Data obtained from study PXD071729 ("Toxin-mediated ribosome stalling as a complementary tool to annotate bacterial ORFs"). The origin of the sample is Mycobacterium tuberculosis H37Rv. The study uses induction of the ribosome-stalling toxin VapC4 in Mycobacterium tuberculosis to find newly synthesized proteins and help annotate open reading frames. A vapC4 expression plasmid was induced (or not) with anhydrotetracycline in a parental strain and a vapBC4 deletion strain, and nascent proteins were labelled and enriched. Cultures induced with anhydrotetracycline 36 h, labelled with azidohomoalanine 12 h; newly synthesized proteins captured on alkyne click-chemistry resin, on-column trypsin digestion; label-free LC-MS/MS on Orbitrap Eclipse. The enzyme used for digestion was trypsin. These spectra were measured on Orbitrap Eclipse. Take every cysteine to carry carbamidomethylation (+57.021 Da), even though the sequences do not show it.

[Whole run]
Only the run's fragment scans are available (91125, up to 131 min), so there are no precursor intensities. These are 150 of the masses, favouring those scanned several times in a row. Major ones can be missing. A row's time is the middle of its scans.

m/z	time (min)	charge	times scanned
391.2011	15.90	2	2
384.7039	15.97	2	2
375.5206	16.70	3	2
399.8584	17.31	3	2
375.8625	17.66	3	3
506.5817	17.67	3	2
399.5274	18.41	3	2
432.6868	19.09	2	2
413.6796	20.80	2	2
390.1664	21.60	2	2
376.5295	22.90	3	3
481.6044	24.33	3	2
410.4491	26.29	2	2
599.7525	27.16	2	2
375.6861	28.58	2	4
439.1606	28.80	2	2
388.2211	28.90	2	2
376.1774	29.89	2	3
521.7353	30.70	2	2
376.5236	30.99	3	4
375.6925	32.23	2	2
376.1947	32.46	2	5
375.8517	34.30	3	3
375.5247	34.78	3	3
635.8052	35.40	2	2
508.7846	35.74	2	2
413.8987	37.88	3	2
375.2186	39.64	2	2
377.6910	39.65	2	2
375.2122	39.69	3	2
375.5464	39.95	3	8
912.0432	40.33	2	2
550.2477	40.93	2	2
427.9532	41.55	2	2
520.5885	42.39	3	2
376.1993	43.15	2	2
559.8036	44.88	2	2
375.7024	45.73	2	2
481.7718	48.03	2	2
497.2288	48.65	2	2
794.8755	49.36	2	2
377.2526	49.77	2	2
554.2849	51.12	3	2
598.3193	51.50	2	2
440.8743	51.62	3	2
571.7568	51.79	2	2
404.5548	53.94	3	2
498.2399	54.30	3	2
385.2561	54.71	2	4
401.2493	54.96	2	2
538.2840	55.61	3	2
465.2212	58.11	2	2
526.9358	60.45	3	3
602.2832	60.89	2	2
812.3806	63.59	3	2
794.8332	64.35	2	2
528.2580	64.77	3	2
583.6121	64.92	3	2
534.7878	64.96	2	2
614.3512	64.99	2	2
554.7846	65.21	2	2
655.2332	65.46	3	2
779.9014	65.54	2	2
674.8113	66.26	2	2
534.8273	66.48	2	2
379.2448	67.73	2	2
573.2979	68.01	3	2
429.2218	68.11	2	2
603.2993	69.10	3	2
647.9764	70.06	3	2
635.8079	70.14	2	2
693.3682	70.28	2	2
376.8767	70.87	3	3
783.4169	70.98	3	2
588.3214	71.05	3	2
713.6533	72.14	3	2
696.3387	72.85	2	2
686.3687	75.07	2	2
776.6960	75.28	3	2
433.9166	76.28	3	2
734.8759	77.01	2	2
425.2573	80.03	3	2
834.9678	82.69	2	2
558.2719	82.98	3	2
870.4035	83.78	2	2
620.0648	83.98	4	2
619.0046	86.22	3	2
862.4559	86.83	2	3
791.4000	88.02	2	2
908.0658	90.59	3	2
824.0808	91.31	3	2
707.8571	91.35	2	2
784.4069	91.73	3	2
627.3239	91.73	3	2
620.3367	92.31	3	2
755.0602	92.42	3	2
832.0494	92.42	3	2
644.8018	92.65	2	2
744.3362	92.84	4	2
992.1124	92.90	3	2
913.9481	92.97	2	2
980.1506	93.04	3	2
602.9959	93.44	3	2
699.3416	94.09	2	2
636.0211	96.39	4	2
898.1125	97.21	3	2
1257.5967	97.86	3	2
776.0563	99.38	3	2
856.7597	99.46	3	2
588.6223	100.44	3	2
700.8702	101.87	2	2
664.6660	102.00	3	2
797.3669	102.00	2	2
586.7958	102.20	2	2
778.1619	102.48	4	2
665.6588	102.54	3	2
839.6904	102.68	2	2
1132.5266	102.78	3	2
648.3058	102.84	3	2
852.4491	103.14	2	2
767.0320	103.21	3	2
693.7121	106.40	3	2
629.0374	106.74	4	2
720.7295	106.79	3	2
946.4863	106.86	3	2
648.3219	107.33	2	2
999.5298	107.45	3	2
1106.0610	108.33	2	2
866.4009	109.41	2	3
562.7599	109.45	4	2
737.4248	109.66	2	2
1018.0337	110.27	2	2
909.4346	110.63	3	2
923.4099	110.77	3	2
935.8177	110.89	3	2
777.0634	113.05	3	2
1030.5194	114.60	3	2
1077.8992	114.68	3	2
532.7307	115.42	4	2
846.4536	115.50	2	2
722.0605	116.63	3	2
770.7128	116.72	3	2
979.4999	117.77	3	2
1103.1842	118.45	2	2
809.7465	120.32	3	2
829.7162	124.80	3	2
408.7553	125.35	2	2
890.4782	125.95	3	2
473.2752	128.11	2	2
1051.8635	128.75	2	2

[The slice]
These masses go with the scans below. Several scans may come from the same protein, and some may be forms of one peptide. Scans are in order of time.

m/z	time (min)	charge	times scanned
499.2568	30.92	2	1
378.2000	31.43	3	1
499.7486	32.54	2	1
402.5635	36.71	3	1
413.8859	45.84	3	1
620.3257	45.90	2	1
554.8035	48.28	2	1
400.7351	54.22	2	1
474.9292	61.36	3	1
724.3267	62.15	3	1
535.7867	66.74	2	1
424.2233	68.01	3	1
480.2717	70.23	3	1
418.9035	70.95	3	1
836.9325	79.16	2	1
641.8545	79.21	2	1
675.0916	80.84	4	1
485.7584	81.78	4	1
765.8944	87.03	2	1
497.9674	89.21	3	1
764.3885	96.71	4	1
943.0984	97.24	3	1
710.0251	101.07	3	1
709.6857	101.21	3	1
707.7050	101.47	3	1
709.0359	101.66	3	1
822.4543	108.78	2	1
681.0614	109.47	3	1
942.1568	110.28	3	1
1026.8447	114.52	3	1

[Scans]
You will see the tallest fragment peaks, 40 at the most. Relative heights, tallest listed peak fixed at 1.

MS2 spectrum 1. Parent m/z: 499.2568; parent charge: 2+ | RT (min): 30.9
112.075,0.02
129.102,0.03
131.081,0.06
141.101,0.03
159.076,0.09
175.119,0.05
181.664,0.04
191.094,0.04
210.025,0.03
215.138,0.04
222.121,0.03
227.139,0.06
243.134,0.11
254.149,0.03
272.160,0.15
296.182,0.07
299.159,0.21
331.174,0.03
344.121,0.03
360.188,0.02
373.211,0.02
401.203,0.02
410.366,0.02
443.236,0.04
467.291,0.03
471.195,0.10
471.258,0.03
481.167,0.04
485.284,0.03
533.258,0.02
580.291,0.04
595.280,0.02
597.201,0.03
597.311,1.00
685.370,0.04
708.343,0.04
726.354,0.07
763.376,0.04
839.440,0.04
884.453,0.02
Marked peaks:
175.119: y(1)
443.236: y(4)
597.311: y(6)
299.159: y(6)²⁺
726.354: y(7)
839.440: y(8)
159.076: b(2)
272.160: b(3)
401.203: b(4)
708.343: y(7)-H2O
254.149: b(3)-H2O
131.081: a(2)
373.211: a(4)
215.138: internal LE-CO
243.134: internal LE
Rank 1: SALEPGPNGR (confidence 99%)
From: DUF5593 domain-containing protein (A4S10_03817, A0A045KE21)

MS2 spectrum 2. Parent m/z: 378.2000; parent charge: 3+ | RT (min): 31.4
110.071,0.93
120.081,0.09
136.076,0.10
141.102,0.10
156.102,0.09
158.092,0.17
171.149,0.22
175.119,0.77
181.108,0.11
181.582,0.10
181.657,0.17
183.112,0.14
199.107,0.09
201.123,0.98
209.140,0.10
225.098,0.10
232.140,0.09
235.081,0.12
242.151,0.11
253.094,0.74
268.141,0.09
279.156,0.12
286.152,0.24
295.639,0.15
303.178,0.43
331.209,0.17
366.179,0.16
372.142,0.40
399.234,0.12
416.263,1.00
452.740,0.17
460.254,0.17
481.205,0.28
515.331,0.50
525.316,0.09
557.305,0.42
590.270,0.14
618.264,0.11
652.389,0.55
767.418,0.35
Marked peaks:
175.119: y(1)
303.178: y(2)
416.263: y(3)
515.331: y(4)
652.389: y(5)
767.418: y(6)
452.740: y(7)²⁺
366.179: b(3)
481.205: b(4)
618.264: b(5)
158.092: y(1)-NH3
286.152: y(2)-NH3
399.234: y(3)-NH3
201.123: a(2)
590.270: a(5)
225.098: internal HD-CO
242.151: internal IQ
253.094: internal HD
110.071: imm(H)
Rank 1: DLHDHVIQR (confidence 99%)
From: Oxygen sensor histidine kinase response regulator DosT (dosT, P9WGK1) (or a close relative)

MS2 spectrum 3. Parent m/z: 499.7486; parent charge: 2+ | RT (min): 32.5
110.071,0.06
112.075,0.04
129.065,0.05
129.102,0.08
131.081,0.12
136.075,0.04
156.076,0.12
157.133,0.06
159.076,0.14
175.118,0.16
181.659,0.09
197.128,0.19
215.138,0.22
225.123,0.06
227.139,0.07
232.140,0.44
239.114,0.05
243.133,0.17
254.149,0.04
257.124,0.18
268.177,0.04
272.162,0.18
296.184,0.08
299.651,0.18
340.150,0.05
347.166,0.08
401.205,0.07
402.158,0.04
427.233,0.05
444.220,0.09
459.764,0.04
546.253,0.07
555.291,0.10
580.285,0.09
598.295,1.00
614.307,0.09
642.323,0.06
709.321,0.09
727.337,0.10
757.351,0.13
Against scan 1, the neutral mass is about 0.98 Da heavier. The peaks in common include scan 1's b(2), b(3), b(4) and y(1). Moved by the same mass, divided by the ion's charge: scan 1's y(4) to 444.220, y(6) to 598.295, y(6)²⁺ to 299.651, y(7) to 727.337.
Marked peaks:
175.118: y(1)
232.140: y(2)
347.166: y(3)
444.220: y(4)
598.295: y(6)
299.651: y(6)²⁺
727.337: y(7)
159.076: b(2)
272.162: b(3)
401.205: b(4)
709.321: y(7)-H2O
254.149: b(3)-H2O
131.081: a(2)
215.138: internal LE-CO
225.123: internal LE-H2O
243.133: internal LE
Rank 1: SALEPGPN[Deamidated]GR (confidence 99%)
From: DUF5593 domain-containing protein (A4S10_03817, A0A045KE21)

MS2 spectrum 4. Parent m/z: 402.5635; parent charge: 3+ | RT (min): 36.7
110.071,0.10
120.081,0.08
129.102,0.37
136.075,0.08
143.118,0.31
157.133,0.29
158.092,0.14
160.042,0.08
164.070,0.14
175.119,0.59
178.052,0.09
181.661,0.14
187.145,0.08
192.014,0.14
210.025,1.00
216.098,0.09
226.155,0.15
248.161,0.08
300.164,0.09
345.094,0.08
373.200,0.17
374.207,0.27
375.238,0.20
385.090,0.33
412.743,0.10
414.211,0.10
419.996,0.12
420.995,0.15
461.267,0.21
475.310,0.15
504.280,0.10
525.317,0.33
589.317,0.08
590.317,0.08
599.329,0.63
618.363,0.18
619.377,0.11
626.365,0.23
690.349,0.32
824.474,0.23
Marked peaks:
175.119: y(1)
374.207: y(4)
599.329: y(6)
300.164: y(6)²⁺
824.474: y(8)
412.743: y(8)²⁺
461.267: y(9)²⁺
158.092: y(1)-NH3
143.118: a(2)
Rank 1: GLNPPKPQAAGR (confidence 90%)
From: Antitoxin VapB43 (vapB43, P9WL41)

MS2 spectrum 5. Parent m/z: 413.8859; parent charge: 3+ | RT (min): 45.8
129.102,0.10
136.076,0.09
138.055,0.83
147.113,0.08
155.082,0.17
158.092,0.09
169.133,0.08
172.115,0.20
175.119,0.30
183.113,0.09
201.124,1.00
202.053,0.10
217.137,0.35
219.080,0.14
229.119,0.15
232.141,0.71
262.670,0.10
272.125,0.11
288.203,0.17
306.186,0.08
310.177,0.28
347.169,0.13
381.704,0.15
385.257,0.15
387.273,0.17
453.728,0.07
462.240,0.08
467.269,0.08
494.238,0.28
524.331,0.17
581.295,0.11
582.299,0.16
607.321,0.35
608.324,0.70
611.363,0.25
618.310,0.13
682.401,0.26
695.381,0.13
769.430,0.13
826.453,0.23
Marked peaks:
175.119: y(1)
288.203: y(2)
387.273: y(3)
524.331: y(4)
262.670: y(4)²⁺
611.363: y(5)
306.186: y(5)²⁺
682.401: y(6)
769.430: y(7)
826.453: y(8)
229.119: b(2)
158.092: y(1)-NH3
462.240: y(9)-NH3²⁺
201.124: a(2)
Rank 1: DLANGSASHVLR (confidence 99%)
From: DUF5593 domain-containing protein (A4S10_03817, A0A045KE21)

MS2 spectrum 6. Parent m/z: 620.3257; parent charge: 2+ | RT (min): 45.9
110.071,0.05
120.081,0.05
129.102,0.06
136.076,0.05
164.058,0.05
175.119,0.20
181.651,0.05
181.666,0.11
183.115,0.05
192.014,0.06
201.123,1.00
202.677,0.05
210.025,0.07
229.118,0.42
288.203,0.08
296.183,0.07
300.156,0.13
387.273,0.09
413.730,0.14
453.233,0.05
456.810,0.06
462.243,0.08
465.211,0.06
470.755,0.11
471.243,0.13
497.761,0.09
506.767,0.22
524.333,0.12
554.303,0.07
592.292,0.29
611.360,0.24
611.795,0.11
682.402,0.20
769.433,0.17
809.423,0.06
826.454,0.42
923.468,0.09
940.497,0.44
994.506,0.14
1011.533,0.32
Same neutral mass as scan 5, at another charge and at about the same time. Shared peaks include that scan's y(1), y(2), y(3), y(4), y(5), y(6), y(7) and y(8).
Marked peaks:
175.119: y(1)
288.203: y(2)
387.273: y(3)
524.333: y(4)
611.360: y(5)
682.402: y(6)
769.433: y(7)
826.454: y(8)
413.730: y(8)²⁺
940.497: y(9)
470.755: y(9)²⁺
1011.533: y(10)
229.118: b(2)
300.156: b(3)
809.423: y(8)-NH3
923.468: y(9)-NH3
462.243: y(9)-NH3²⁺
994.506: y(10)-NH3
497.761: y(10)-NH3²⁺
554.303: y(11)-NH3²⁺
201.123: a(2)
110.071: imm(H)
Rank 1: DLANGSASHVLR (confidence 99%)
From: DUF5593 domain-containing protein (A4S10_03817, A0A045KE21)

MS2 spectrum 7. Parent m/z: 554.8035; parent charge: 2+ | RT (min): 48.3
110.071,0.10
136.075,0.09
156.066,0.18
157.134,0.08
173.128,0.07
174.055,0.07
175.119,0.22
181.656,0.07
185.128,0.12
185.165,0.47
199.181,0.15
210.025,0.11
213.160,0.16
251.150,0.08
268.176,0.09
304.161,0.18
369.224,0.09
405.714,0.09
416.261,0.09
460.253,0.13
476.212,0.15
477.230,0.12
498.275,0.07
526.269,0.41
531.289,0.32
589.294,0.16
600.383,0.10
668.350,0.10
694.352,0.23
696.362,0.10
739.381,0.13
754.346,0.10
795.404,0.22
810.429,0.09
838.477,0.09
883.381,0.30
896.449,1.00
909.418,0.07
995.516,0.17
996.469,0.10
Marked peaks:
175.119: y(1)
304.161: y(2)
460.253: y(4)
531.289: y(5)
694.352: y(6)
795.404: y(7)
896.449: y(8)
995.516: y(9)
213.160: b(2)
185.165: a(2)
136.075: imm(Y)
Rank 1: IVTTYAGVER (confidence 99%)
From: Probable hercynylcysteine sulfoxide lyase (egtE, O69668)

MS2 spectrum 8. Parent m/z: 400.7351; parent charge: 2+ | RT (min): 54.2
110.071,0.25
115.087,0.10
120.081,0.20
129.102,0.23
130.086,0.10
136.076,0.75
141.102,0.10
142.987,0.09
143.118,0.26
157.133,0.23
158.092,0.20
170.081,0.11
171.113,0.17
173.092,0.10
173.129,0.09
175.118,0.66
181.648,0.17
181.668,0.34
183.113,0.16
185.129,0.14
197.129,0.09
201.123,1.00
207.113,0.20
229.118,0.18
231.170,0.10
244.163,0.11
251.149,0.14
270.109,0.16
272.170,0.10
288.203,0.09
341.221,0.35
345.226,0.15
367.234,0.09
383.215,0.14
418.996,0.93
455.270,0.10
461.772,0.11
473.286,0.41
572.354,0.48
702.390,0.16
Marked peaks:
175.118: y(1)
288.203: y(2)
345.226: y(3)
473.286: y(4)
572.354: y(5)
229.118: b(2)
158.092: y(1)-NH3
201.123: a(2)
341.221: internal LVQ
Rank 1: DLVQGIR (confidence 99%)
From: SL1278 acyltransferase Chp1 (chp1, O07801)

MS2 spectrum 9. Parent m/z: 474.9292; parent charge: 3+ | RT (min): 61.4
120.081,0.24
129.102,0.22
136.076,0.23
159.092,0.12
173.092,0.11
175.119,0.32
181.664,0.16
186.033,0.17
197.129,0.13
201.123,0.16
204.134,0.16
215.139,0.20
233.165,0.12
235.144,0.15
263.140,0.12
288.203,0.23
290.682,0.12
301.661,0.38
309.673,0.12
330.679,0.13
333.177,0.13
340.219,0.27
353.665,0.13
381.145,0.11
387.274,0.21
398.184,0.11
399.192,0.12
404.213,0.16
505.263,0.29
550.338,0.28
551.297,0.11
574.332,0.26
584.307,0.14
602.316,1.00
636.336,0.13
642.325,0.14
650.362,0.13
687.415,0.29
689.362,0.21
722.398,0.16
Marked peaks:
204.134: y(2)
333.177: y(3)
404.213: y(4)
505.263: y(5)
602.316: y(6)
301.661: y(6)²⁺
398.184: b(3)
722.398: b(6)
129.102: y(1)-H2O
584.307: y(6)-H2O
159.092: imm(W)
Rank 1: NPWKPVVPTAEGK (confidence 99%)
From: Cytochrome bc1 complex Rieske iron-sulfur subunit (qcrA, P9WH23)

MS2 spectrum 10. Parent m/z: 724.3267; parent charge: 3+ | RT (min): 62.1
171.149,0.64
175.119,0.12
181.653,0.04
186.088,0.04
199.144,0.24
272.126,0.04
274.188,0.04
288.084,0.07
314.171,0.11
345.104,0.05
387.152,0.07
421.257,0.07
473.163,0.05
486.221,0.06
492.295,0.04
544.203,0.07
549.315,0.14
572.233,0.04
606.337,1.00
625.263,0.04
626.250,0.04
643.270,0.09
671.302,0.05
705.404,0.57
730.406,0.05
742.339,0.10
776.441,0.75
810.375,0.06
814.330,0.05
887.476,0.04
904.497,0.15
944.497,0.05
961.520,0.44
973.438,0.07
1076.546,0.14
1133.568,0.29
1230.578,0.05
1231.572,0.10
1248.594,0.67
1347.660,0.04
Marked peaks:
175.119: y(1)
810.375: y(6)
973.438: y(7)
814.330: b(7)
Rank 1: VCSHLGCPSSLYEQQSYR (confidence 60%)
From: Cytochrome bc1 complex Rieske iron-sulfur subunit (qcrA, P9WH23), if the peptide is right
Apparently also in the isolation window: VVDGDGQAVGGAFVR (2+), giving b(2) 199.144, y(2) 274.188, b(3) 314.171, y(3) 421.257, b(5) 486.221, y(4) 492.295, y(5) 549.315, y(6) 606.337, b(7) 671.302, y(7) 705.404, b(8) 742.339, y(8) 776.441, y(9) 904.497, y(10) 961.520, y(11) 1076.546, y(12) 1133.568, y(13) 1248.594, y(14) 1347.660

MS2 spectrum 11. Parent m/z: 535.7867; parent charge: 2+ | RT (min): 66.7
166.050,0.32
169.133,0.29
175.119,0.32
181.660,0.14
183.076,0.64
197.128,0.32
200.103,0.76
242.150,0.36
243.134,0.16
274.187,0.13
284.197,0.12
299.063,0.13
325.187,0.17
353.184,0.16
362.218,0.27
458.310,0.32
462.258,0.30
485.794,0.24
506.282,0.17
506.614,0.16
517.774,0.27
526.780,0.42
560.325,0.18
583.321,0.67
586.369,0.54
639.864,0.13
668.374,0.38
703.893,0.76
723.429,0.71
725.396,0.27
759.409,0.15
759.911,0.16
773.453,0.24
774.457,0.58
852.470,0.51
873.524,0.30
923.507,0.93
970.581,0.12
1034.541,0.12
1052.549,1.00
Marked peaks:
175.119: y(1)
725.396: y(7)
197.128: b(2)-H2O
526.780: precursor-H2O²⁺
Rank 1: ITMPAPDGIR (confidence 60%)
From: Doxorubicin resistance ATP-binding protein DrrA (drrA, P9WQL9), if the peptide is right
Apparently also in the isolation window: AQAGLLEAEHQAIVR (3+), giving b(2) 200.103, y(2) 274.187, y(4) 458.310, y(5) 586.369, y(6) 723.429, y(7) 852.470, y(8) 923.507, y(9) 1052.549

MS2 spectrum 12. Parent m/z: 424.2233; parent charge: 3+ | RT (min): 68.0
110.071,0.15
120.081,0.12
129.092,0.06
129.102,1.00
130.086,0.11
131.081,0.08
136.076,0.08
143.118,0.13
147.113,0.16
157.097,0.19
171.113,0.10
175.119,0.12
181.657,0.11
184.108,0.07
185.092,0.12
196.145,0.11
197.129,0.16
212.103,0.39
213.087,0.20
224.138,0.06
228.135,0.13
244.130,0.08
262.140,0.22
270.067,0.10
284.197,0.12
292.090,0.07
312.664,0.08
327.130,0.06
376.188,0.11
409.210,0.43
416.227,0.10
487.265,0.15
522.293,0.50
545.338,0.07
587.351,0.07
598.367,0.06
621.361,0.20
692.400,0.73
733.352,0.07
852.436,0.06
Marked peaks:
175.119: y(1)
416.227: y(4)
487.265: y(5)
312.664: y(6)²⁺
852.436: y(8)
131.081: a(2)
110.071: imm(H)
120.081: imm(F)
Rank 1: SAIFDLHAGPSR (confidence 90%)
From: Oxygen sensor histidine kinase response regulator DosT (dosT, P9WGK1)
Apparently also in the isolation window: GVAVIFDK (2+), giving y(1) 147.113, b(2) 157.097, b(3) 228.135, y(2) 262.140, y(3) 409.210, y(4) 522.293, y(5) 621.361, y(6) 692.400

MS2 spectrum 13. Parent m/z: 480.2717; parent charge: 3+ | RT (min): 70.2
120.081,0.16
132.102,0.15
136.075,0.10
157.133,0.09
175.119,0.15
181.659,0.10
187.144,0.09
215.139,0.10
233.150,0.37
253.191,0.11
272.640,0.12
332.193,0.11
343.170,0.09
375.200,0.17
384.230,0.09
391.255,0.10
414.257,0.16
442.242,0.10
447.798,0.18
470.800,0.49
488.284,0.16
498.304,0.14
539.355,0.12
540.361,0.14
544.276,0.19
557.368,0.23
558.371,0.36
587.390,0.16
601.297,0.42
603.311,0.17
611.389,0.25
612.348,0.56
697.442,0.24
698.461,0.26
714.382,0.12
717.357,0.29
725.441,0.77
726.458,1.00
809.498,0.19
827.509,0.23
Marked peaks:
332.193: y(4)
544.276: y(6)
272.640: y(6)²⁺
601.297: y(7)
714.382: y(8)
343.170: b(3)
442.242: b(4)
612.348: b(6)
725.441: b(7)
488.284: b(10)-NH3²⁺
697.442: a(7)
Rank 1: RGEVIGLLGPN[Deamidated]GAGK (confidence 98%)
From: Doxorubicin resistance ATP-binding protein DrrA (drrA, P9WQL9)

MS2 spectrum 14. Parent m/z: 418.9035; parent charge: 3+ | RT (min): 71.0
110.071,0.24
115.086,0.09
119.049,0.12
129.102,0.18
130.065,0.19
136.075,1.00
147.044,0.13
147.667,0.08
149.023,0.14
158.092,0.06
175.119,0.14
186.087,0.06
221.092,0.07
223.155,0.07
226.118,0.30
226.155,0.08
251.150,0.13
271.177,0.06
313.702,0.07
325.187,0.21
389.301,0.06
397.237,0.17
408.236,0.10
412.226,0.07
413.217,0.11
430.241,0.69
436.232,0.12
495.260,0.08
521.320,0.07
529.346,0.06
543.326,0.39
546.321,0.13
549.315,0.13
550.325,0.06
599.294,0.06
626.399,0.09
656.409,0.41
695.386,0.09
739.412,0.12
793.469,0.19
Marked peaks:
175.119: y(1)
430.241: y(4)
543.326: y(5)
656.409: y(6)
793.469: y(7)
397.237: y(7)²⁺
546.321: y(11)²⁺
221.092: b(2)
599.294: b(6)
158.092: y(1)-NH3
412.226: y(4)-H2O
413.217: y(4)-NH3
186.087: internal GAG
223.155: internal LH-CO
251.150: internal LH
110.071: imm(H)
136.075: imm(Y)
Rank 1: YGAGLHLIPTGR (confidence 99%)
From: Antitoxin VapB27 (vapB27, O07779)

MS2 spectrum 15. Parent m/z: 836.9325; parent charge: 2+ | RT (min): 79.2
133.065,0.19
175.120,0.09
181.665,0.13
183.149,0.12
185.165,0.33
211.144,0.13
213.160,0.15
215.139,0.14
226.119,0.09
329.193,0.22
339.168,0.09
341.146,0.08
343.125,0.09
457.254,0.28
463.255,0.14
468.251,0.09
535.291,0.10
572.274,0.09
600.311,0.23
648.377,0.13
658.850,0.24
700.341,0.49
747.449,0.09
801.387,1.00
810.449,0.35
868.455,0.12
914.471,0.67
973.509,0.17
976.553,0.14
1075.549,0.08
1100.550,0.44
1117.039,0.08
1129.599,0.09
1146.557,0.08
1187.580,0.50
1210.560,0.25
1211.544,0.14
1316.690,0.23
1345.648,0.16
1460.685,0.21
Marked peaks:
535.291: y(5)
648.377: y(6)
747.449: y(7)
976.553: y(9)
1316.690: y(12)
658.850: y(12)²⁺
339.168: b(3)-H2O
215.139: a(2)
Rank 1: ELNPNETQVLAM[Oxidation]AVK (confidence 90%)
From: DUF5593 domain-containing protein (A4S10_03817, A0A045KE21)
Apparently also in the isolation window: IVDGTSWITGADQPGR (2+), giving y(1) 175.120, b(2) 213.160, y(3) 329.193, y(4) 457.254, y(7) 700.341, y(8) 801.387, y(9) 914.471, y(10) 1100.550, y(11) 1187.580, y(13) 1345.648, y(14) 1460.685

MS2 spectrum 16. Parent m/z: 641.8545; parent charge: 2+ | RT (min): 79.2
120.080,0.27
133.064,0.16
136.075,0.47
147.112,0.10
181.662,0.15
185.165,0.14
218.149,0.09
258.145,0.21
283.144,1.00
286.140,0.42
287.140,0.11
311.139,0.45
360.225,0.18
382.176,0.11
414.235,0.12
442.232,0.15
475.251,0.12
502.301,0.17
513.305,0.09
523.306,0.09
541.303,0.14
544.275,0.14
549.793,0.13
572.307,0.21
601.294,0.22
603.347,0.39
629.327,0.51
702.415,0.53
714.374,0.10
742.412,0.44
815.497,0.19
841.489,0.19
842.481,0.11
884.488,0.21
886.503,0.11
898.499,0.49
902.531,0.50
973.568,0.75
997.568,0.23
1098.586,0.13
Relative to scan 13, the neutral mass is about 156.10 Da lighter. The peaks in common include scan 13's y(6), y(7) and y(8). Moved by the same mass: scan 13's b(4) to 286.140 (b(3) here).
Marked peaks:
147.112: y(1)
544.275: y(6)
601.294: y(7)
714.374: y(8)
414.235: y(9)²⁺
884.488: y(10)
997.568: y(11)
286.140: b(3)
258.145: a(3)
Rank 1: GEVIGLLGPN[Deamidated]GAGK (confidence 80%)
From: Doxorubicin resistance ATP-binding protein DrrA (drrA, P9WQL9), if the peptide is right

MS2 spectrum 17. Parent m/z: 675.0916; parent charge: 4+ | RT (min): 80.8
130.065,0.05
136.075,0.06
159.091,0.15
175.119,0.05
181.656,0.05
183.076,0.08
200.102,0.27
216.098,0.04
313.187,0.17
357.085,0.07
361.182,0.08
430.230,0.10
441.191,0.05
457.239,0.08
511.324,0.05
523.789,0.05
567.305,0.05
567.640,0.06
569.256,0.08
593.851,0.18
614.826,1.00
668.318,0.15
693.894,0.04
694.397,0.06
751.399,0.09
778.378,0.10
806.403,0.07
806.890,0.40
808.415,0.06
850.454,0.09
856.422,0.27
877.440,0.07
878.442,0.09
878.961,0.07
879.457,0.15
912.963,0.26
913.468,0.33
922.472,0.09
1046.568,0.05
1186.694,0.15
Marked peaks:
511.324: y(5)
1186.694: y(11)
593.851: y(11)²⁺
693.894: y(13)²⁺
751.399: y(14)²⁺
850.454: y(16)²⁺
567.305: y(16)³⁺
878.961: y(17)²⁺
441.191: b(4)
569.256: b(5)
668.318: b(6)
913.468: y(18)-H2O²⁺
159.091: imm(W)
567.640: y(16)³⁺ M+1
694.397: y(13)²⁺ M+1
Rank 1: M[Oxidation]HGVQVWSGPTDAEPPDRPIPGPLK (confidence 90%)
From: DUF5593 domain-containing protein (A4S10_03817, A0A045KE21)

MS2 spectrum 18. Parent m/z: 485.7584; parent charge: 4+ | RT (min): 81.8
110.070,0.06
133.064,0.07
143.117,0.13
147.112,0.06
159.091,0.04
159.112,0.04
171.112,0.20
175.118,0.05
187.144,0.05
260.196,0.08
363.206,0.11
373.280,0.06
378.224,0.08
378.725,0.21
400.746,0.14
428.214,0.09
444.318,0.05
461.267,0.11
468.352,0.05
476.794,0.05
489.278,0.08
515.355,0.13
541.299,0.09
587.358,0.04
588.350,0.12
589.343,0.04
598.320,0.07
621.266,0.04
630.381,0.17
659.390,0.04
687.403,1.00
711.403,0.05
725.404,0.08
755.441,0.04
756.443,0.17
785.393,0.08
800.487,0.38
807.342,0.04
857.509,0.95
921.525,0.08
Marked peaks:
175.118: y(1)
489.278: y(4)
588.350: y(5)
725.404: y(6)
363.206: y(6)²⁺
921.525: y(8)
461.267: y(8)²⁺
110.070: imm(H)
159.091: imm(W)
Rank 1: LPGHDVDWVPVHVTVNR (confidence 90%)
From: DUF5593 domain-containing protein (A4S10_03817, A0A045KE21)
Apparently also in the isolation window: LGLGDAALIK (2+), giving y(1) 147.112, b(2) 171.112, y(2) 260.196, y(3) 373.280, y(4) 444.318, y(5) 515.355, b(7) 598.320, y(6) 630.381, y(7) 687.403, b(8) 711.403, y(8) 800.487, y(9) 857.509

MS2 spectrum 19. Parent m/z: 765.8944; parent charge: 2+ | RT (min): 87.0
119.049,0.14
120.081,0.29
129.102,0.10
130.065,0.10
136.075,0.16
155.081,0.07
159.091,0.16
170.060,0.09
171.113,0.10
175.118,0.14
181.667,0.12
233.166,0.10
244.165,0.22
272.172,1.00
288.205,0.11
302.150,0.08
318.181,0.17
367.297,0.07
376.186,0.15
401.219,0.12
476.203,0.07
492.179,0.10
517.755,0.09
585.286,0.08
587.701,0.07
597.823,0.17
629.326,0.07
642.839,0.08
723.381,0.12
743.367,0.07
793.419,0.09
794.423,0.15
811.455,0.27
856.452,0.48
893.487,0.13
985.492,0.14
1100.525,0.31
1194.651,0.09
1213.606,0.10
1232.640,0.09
Marked peaks:
175.118: y(1)
272.172: y(2)
856.452: y(8)
985.492: y(9)
1100.525: y(10)
1213.606: y(11)
171.113: b(2)
318.181: b(3)
376.186: internal FLD
585.286: internal PTTGLD
120.081: imm(F)
Rank 1: VAFLDEPTTGLDPR (confidence 99%)
From: Doxorubicin resistance ATP-binding protein DrrA (drrA, P9WQL9)

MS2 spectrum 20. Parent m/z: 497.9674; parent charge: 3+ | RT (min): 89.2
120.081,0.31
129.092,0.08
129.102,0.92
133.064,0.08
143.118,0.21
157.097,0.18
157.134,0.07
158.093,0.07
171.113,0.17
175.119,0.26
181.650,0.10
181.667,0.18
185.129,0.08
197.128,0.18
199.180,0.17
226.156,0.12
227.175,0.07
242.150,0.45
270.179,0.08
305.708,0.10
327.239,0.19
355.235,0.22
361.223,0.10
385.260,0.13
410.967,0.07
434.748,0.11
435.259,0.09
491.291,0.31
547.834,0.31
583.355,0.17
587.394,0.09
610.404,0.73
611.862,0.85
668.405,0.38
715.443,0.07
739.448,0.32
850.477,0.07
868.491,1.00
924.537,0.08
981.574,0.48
Marked peaks:
175.119: y(1)
385.260: y(3)
610.404: y(5)
305.708: y(5)²⁺
739.448: y(6)
868.491: y(7)
434.748: y(7)²⁺
981.574: y(8)
491.291: y(8)²⁺
547.834: y(9)²⁺
583.355: y(10)²⁺
611.862: y(11)²⁺
668.405: y(12)²⁺
157.097: b(2)
270.179: b(3)
158.093: y(1)-NH3
361.223: y(6)-H2O²⁺
850.477: y(7)-H2O
129.102: a(2)
143.118: internal LG-CO
157.134: internal AL-CO
171.113: internal LG
185.129: internal AL
199.180: internal LI-CO
226.156: internal PK
227.175: internal LI
242.150: internal LGA
355.235: internal LGAL
Rank 1: GVLGALIEEPKPIR (confidence 99%)
From: Oxygen sensor histidine kinase response regulator DosT (dosT, P9WGK1)

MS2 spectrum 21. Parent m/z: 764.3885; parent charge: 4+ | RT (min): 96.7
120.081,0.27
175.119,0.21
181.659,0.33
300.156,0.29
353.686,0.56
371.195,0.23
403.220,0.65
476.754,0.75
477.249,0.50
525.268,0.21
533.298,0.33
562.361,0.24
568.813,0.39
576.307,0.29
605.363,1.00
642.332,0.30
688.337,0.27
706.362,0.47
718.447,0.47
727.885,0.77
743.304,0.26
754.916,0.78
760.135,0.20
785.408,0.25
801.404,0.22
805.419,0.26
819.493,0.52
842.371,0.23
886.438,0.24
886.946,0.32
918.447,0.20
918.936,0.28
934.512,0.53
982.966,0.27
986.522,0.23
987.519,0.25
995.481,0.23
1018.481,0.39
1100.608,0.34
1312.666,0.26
Marked peaks:
175.119: y(1)
477.249: y(5)
576.307: y(6)
727.885: y(14)²⁺
785.408: y(15)²⁺
886.438: y(17)²⁺
995.481: y(19)²⁺
706.362: b(6)
353.686: b(6)²⁺
403.220: b(7)²⁺
476.754: b(8)²⁺
533.298: b(9)²⁺
568.813: b(10)²⁺
642.332: b(11)²⁺
760.135: precursor-NH3⁴⁺
120.081: imm(F)
886.946: y(17)²⁺ M+1
Rank 1: RPSLDHVFLAM[Oxidation]TTDPTESLTHLVSGSAR (confidence 90%)
From: Doxorubicin resistance ATP-binding protein DrrA (drrA, P9WQL9)

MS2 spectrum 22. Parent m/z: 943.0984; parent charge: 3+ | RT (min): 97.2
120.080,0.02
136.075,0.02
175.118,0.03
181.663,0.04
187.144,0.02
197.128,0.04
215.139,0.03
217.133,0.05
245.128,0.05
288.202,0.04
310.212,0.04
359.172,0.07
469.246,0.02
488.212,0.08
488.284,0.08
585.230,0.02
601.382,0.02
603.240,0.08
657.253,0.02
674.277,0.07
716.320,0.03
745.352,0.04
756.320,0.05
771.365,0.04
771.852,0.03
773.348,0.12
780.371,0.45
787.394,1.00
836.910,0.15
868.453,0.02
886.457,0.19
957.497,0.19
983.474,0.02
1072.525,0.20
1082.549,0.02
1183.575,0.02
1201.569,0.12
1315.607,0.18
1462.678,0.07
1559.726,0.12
Marked peaks: -
Rank 1: unidentified
Part of the spectrum fits: LTLPFNEDAVPSDAELR (2+), giving y(1) 175.118, b(2) 215.139, y(2) 288.202, y(4) 488.284, y(7) 787.394, y(9) 957.497, y(10) 1072.525, y(11) 1201.569, y(12) 1315.607, y(13) 1462.678, y(14) 1559.726

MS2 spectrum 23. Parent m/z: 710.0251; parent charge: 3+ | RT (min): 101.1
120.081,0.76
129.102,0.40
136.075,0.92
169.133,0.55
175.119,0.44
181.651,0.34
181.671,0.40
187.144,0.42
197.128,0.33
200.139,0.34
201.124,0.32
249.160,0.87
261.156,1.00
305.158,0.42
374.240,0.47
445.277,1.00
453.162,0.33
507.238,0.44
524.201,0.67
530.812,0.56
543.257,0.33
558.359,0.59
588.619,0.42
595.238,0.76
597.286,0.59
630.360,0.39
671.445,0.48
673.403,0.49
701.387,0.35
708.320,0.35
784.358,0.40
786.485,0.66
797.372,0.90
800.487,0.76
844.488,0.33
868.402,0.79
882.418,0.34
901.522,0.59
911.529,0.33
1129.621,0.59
Marked peaks:
261.156: y(3)
374.240: y(4)
445.277: y(5)
558.359: y(6)
671.445: y(7)
800.487: y(8)
1129.621: y(11)
797.372: b(8)
868.402: b(9)
129.102: y(1)-H2O
453.162: b(4)-H2O
524.201: b(5)-H2O
595.238: b(6)-H2O
708.320: b(7)-H2O
597.286: internal PDEAAL
Rank 1: EPDEAALAAMSNQELLALGGK (confidence 90%)
From: Cytochrome bc1 complex Rieske iron-sulfur subunit (qcrA, P9WH23)

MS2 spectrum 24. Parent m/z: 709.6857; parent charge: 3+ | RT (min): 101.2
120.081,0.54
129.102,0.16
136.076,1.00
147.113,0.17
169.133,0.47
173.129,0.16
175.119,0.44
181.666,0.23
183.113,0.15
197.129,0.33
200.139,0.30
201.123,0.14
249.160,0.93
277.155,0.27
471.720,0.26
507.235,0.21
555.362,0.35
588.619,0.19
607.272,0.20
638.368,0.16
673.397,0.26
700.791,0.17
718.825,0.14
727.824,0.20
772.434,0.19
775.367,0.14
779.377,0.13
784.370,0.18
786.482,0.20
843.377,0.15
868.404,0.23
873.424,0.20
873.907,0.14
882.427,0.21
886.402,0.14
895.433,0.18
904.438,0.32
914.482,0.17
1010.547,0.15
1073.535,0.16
Marked peaks:
175.119: y(1)
772.434: y(8)
843.377: b(8)
471.720: b(9)²⁺
507.235: b(10)²⁺
607.272: b(12)²⁺
136.076: imm(Y)
Rank 1: HEAEVGGYVAAEAAAAVLDAGR (confidence 90%)
From: Probable hercynylcysteine sulfoxide lyase (egtE, O69668)

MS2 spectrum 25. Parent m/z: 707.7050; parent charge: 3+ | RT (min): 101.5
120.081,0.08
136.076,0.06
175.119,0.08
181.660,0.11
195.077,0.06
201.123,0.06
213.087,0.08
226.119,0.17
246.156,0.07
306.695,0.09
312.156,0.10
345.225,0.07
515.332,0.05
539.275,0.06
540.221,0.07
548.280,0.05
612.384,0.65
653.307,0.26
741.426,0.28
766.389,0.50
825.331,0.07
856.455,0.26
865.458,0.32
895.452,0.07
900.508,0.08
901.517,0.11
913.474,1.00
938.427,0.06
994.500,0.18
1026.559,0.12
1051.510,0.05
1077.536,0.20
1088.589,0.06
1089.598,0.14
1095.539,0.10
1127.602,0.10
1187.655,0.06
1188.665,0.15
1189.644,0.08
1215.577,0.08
Marked peaks:
175.119: y(1)
246.156: y(2)
345.225: y(3)
515.332: y(5)
612.384: y(6)
306.695: y(6)²⁺
741.426: y(7)
856.455: y(8)
913.474: y(9)
1026.559: y(10)
1127.602: y(11)
540.221: b(4)
653.307: b(5)
766.389: b(6)
865.458: b(7)
994.500: b(8)
1095.539: b(9)
548.280: b(9)²⁺
1077.536: b(9)-H2O
539.275: b(9)-H2O²⁺
Rank 1: THDWLLVETLGDEPAVVAR (confidence 99%)
From: DUF5593 domain-containing protein (A4S10_03817, A0A045KE21)

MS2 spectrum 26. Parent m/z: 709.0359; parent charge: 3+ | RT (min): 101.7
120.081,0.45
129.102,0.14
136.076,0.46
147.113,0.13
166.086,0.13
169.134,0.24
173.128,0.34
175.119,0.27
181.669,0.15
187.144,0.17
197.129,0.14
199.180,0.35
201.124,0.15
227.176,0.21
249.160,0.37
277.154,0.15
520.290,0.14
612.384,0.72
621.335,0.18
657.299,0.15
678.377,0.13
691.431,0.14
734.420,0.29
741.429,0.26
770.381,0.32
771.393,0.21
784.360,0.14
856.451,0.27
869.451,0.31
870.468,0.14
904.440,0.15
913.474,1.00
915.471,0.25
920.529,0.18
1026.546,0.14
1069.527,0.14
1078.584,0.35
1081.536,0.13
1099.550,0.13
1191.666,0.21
Relative to scan 25, the neutral mass is about 3.99 Da heavier. Shared peaks include that scan's y(1), y(6), y(7), y(8), y(9) and y(10). Shifted by that mass: that scan's b(5) to 657.299, b(6) to 770.381, b(7) to 869.451, b(9) to 1099.550.
Marked peaks:
175.119: y(1)
612.384: y(6)
741.429: y(7)
856.451: y(8)
913.474: y(9)
1026.546: y(10)
657.299: b(5)
770.381: b(6)
869.451: b(7)
1099.550: b(9)
1081.536: b(9)-H2O
Rank 1: THDW[Trp->Kynurenin]LLVETLGDEPAVVAR (confidence 85%)
From: DUF5593 domain-containing protein (A4S10_03817, A0A045KE21)

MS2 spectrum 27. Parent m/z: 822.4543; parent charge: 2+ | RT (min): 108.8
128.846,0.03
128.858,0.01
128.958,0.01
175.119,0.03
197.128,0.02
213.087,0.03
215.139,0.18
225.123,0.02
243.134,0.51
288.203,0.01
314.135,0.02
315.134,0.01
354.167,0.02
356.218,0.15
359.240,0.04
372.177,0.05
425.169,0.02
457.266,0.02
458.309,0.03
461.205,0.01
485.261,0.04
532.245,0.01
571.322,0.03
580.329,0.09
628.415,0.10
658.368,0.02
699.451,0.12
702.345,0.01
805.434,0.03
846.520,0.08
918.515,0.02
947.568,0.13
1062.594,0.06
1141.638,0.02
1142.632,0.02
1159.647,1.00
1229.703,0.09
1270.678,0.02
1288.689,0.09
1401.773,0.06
Marked peaks:
175.119: y(1)
288.203: y(2)
359.240: y(3)
458.309: y(4)
628.415: y(6)
699.451: y(7)
846.520: y(8)
947.568: y(9)
1062.594: y(10)
1159.647: y(11)
580.329: y(11)²⁺
1288.689: y(12)
1401.773: y(13)
243.134: b(2)
356.218: b(3)
485.261: b(4)
1141.638: y(11)-H2O
571.322: y(11)-H2O²⁺
1270.678: y(12)-H2O
225.123: b(2)-H2O
215.139: a(2)
457.266: a(4)
213.087: internal PD
314.135: internal PDT
354.167: internal ELE-H2O
372.177: internal ELE
461.205: internal PDTF
1142.632: y(11)-H2O M+1
Rank 1: IELEPDTFAGLVALR (confidence 99%)
From: DUF5593 domain-containing protein (A4S10_03817, A0A045KE21)
Apparently also in the isolation window: DAQTPTLLFPFAAPR (2+), giving y(6) 658.368, y(7) 805.434, y(8) 918.515, y(11) 1229.703

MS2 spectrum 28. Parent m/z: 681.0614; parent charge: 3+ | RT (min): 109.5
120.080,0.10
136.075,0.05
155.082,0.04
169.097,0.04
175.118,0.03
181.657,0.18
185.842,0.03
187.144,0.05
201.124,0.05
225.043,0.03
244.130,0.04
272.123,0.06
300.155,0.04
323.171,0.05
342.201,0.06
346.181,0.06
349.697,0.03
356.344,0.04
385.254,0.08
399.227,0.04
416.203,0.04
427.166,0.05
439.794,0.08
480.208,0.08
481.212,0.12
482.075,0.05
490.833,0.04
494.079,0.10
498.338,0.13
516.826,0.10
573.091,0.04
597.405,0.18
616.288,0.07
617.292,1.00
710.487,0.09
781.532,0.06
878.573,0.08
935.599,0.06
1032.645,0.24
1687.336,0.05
Marked peaks:
175.118: y(1)
385.254: y(3)
498.338: y(4)
597.405: y(5)
710.487: y(6)
781.532: y(7)
878.573: y(8)
439.794: y(8)²⁺
935.599: y(9)
1032.645: y(10)
516.826: y(10)²⁺
342.201: b(3)
201.124: a(2)
272.123: internal VDG
300.155: internal DLA
323.171: internal PGPA
Rank 1: LDLAVDGPVEPGPALVLPLR (confidence 99%)
From: Oxygen sensor histidine kinase response regulator DosT (dosT, P9WGK1)

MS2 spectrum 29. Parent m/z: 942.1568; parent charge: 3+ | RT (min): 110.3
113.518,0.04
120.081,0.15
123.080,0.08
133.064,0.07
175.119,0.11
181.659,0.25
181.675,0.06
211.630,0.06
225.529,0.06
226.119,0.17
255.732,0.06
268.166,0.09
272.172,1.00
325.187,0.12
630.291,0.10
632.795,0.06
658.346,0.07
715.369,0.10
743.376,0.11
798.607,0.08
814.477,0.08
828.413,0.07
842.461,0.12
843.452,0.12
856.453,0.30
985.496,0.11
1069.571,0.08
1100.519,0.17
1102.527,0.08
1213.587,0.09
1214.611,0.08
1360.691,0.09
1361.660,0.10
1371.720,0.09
Compared with scan 19, the neutral mass is about 1293.67 Da heavier. The peaks in common include that scan's y(1), y(2), y(8), y(9) and y(10).
Marked peaks:
175.119: y(1)
272.172: y(2)
658.346: y(6)
856.453: y(8)
985.496: y(9)
1100.519: y(10)
630.291: b(6)
743.376: b(7)
1069.571: b(10)
226.119: internal QP
325.187: internal VQP
120.081: imm(F)
Rank 1: IDIACGLVVQPQVAFLDEPTTGLDPR (confidence 90%)
From: Doxorubicin resistance ATP-binding protein DrrA (drrA, P9WQL9)

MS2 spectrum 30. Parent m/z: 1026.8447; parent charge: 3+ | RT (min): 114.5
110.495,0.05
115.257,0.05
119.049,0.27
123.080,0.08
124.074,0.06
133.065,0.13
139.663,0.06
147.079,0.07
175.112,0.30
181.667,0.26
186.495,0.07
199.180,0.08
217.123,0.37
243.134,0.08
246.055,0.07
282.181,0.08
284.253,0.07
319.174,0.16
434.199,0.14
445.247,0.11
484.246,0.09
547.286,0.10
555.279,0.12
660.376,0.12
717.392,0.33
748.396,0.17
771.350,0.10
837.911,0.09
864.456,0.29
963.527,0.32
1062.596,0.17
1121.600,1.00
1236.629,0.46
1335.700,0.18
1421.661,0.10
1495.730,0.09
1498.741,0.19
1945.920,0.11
Marked peaks:
319.174: y(3)
434.199: y(4)
547.286: y(5)
660.376: y(6)
717.392: y(7)
864.456: y(8)
963.527: y(9)
1062.596: y(10)
243.134: b(2)
771.350: b(7)
Rank 1: LEEENGVLVATGETTIDDEVVFGLIDSGR isolated at M+1 (confidence 90%)
From: Antitoxin VapB27 (vapB27, O07779)

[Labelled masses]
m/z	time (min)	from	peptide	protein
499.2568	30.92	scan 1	SALEPGPNGR	DUF5593 domain-containing protein (A0A045KE21)
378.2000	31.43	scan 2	DLHDHVIQR	dosT (or a close relative)
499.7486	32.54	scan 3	SALEPGPN[Deamidated]GR	DUF5593 domain-containing protein (A0A045KE21)
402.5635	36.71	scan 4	GLNPPKPQAAGR	vapB43
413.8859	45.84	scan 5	DLANGSASHVLR	DUF5593 domain-containing protein (A0A045KE21)
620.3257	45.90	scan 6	DLANGSASHVLR	DUF5593 domain-containing protein (A0A045KE21)
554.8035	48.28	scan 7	IVTTYAGVER	egtE
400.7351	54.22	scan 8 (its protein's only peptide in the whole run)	DLVQGIR	chp1 (rests on one peptide)
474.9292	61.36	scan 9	NPWKPVVPTAEGK	qcrA
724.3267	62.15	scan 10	VCSHLGCPSSLYEQQSYR (uncertain)	qcrA, if the peptide is right
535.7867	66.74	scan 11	ITMPAPDGIR (uncertain)	drrA, if the peptide is right
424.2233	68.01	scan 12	SAIFDLHAGPSR	dosT
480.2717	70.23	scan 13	RGEVIGLLGPN[Deamidated]GAGK	drrA
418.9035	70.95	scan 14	YGAGLHLIPTGR	vapB27
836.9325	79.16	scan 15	ELNPNETQVLAM[Oxidation]AVK	DUF5593 domain-containing protein (A0A045KE21)
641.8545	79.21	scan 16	GEVIGLLGPN[Deamidated]GAGK (uncertain)	drrA, if the peptide is right
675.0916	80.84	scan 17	M[Oxidation]HGVQVWSGPTDAEPPDRPIPGPLK	DUF5593 domain-containing protein (A0A045KE21)
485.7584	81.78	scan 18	LPGHDVDWVPVHVTVNR	DUF5593 domain-containing protein (A0A045KE21)
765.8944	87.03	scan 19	VAFLDEPTTGLDPR	drrA
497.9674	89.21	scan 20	GVLGALIEEPKPIR	dosT
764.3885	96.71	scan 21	RPSLDHVFLAM[Oxidation]TTDPTESLTHLVSGSAR	drrA
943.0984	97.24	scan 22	unlabelled	-
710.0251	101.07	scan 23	EPDEAALAAMSNQELLALGGK	qcrA
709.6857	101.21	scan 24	HEAEVGGYVAAEAAAAVLDAGR	egtE
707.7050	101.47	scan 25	THDWLLVETLGDEPAVVAR	DUF5593 domain-containing protein (A0A045KE21)
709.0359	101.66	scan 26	THDW[Trp->Kynurenin]LLVETLGDEPAVVAR	DUF5593 domain-containing protein (A0A045KE21)
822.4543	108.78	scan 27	IELEPDTFAGLVALR	DUF5593 domain-containing protein (A0A045KE21)
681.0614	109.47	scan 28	LDLAVDGPVEPGPALVLPLR	dosT
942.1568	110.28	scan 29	IDIACGLVVQPQVAFLDEPTTGLDPR	drrA
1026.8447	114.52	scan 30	LEEENGVLVATGETTIDDEVVFGLIDSGR isolated at M+1	vapB27

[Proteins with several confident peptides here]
- Scans 1, 3, 5, 6, 15, 17, 18, 25, 26 and 27: 7 peptides of DUF5593 domain-containing protein (A4S10_03817, A0A045KE21). These scans cover residues 2-20, 80-104, 144-158, 187-196 and 282-325 of its 345 residues.
- Scans 2, 12, 20 and 28: 4 peptides of Oxygen sensor histidine kinase response regulator DosT (dosT, P9WGK1). These scans cover residues 117-130, 308-327, 390-398 and 438-449 of its 573 residues. 1 of the peptides could also come from a close relative.
- Scans 7 and 24: 2 peptides of Probable hercynylcysteine sulfoxide lyase (egtE, O69668). These scans cover residues 52-73 and 340-349 of its 390 residues.
- Scans 9 and 23: 2 peptides of Cytochrome bc1 complex Rieske iron-sulfur subunit (qcrA, P9WH23). These scans cover residues 48-68 and 229-241 of its 429 residues. Scan 10 may belong here too.
- Scans 13, 19, 21 and 29: 4 peptides of Doxorubicin resistance ATP-binding protein DrrA (drrA, P9WQL9). These scans cover residues 34-48, 149-174 and 304-331 of its 331 residues. Scans 11 and 16 may belong here too.
- Scans 14 and 30: 2 peptides of Antitoxin VapB27 (vapB27, O07779). These scans cover residues 34-45 and 49-77 of its 78 residues.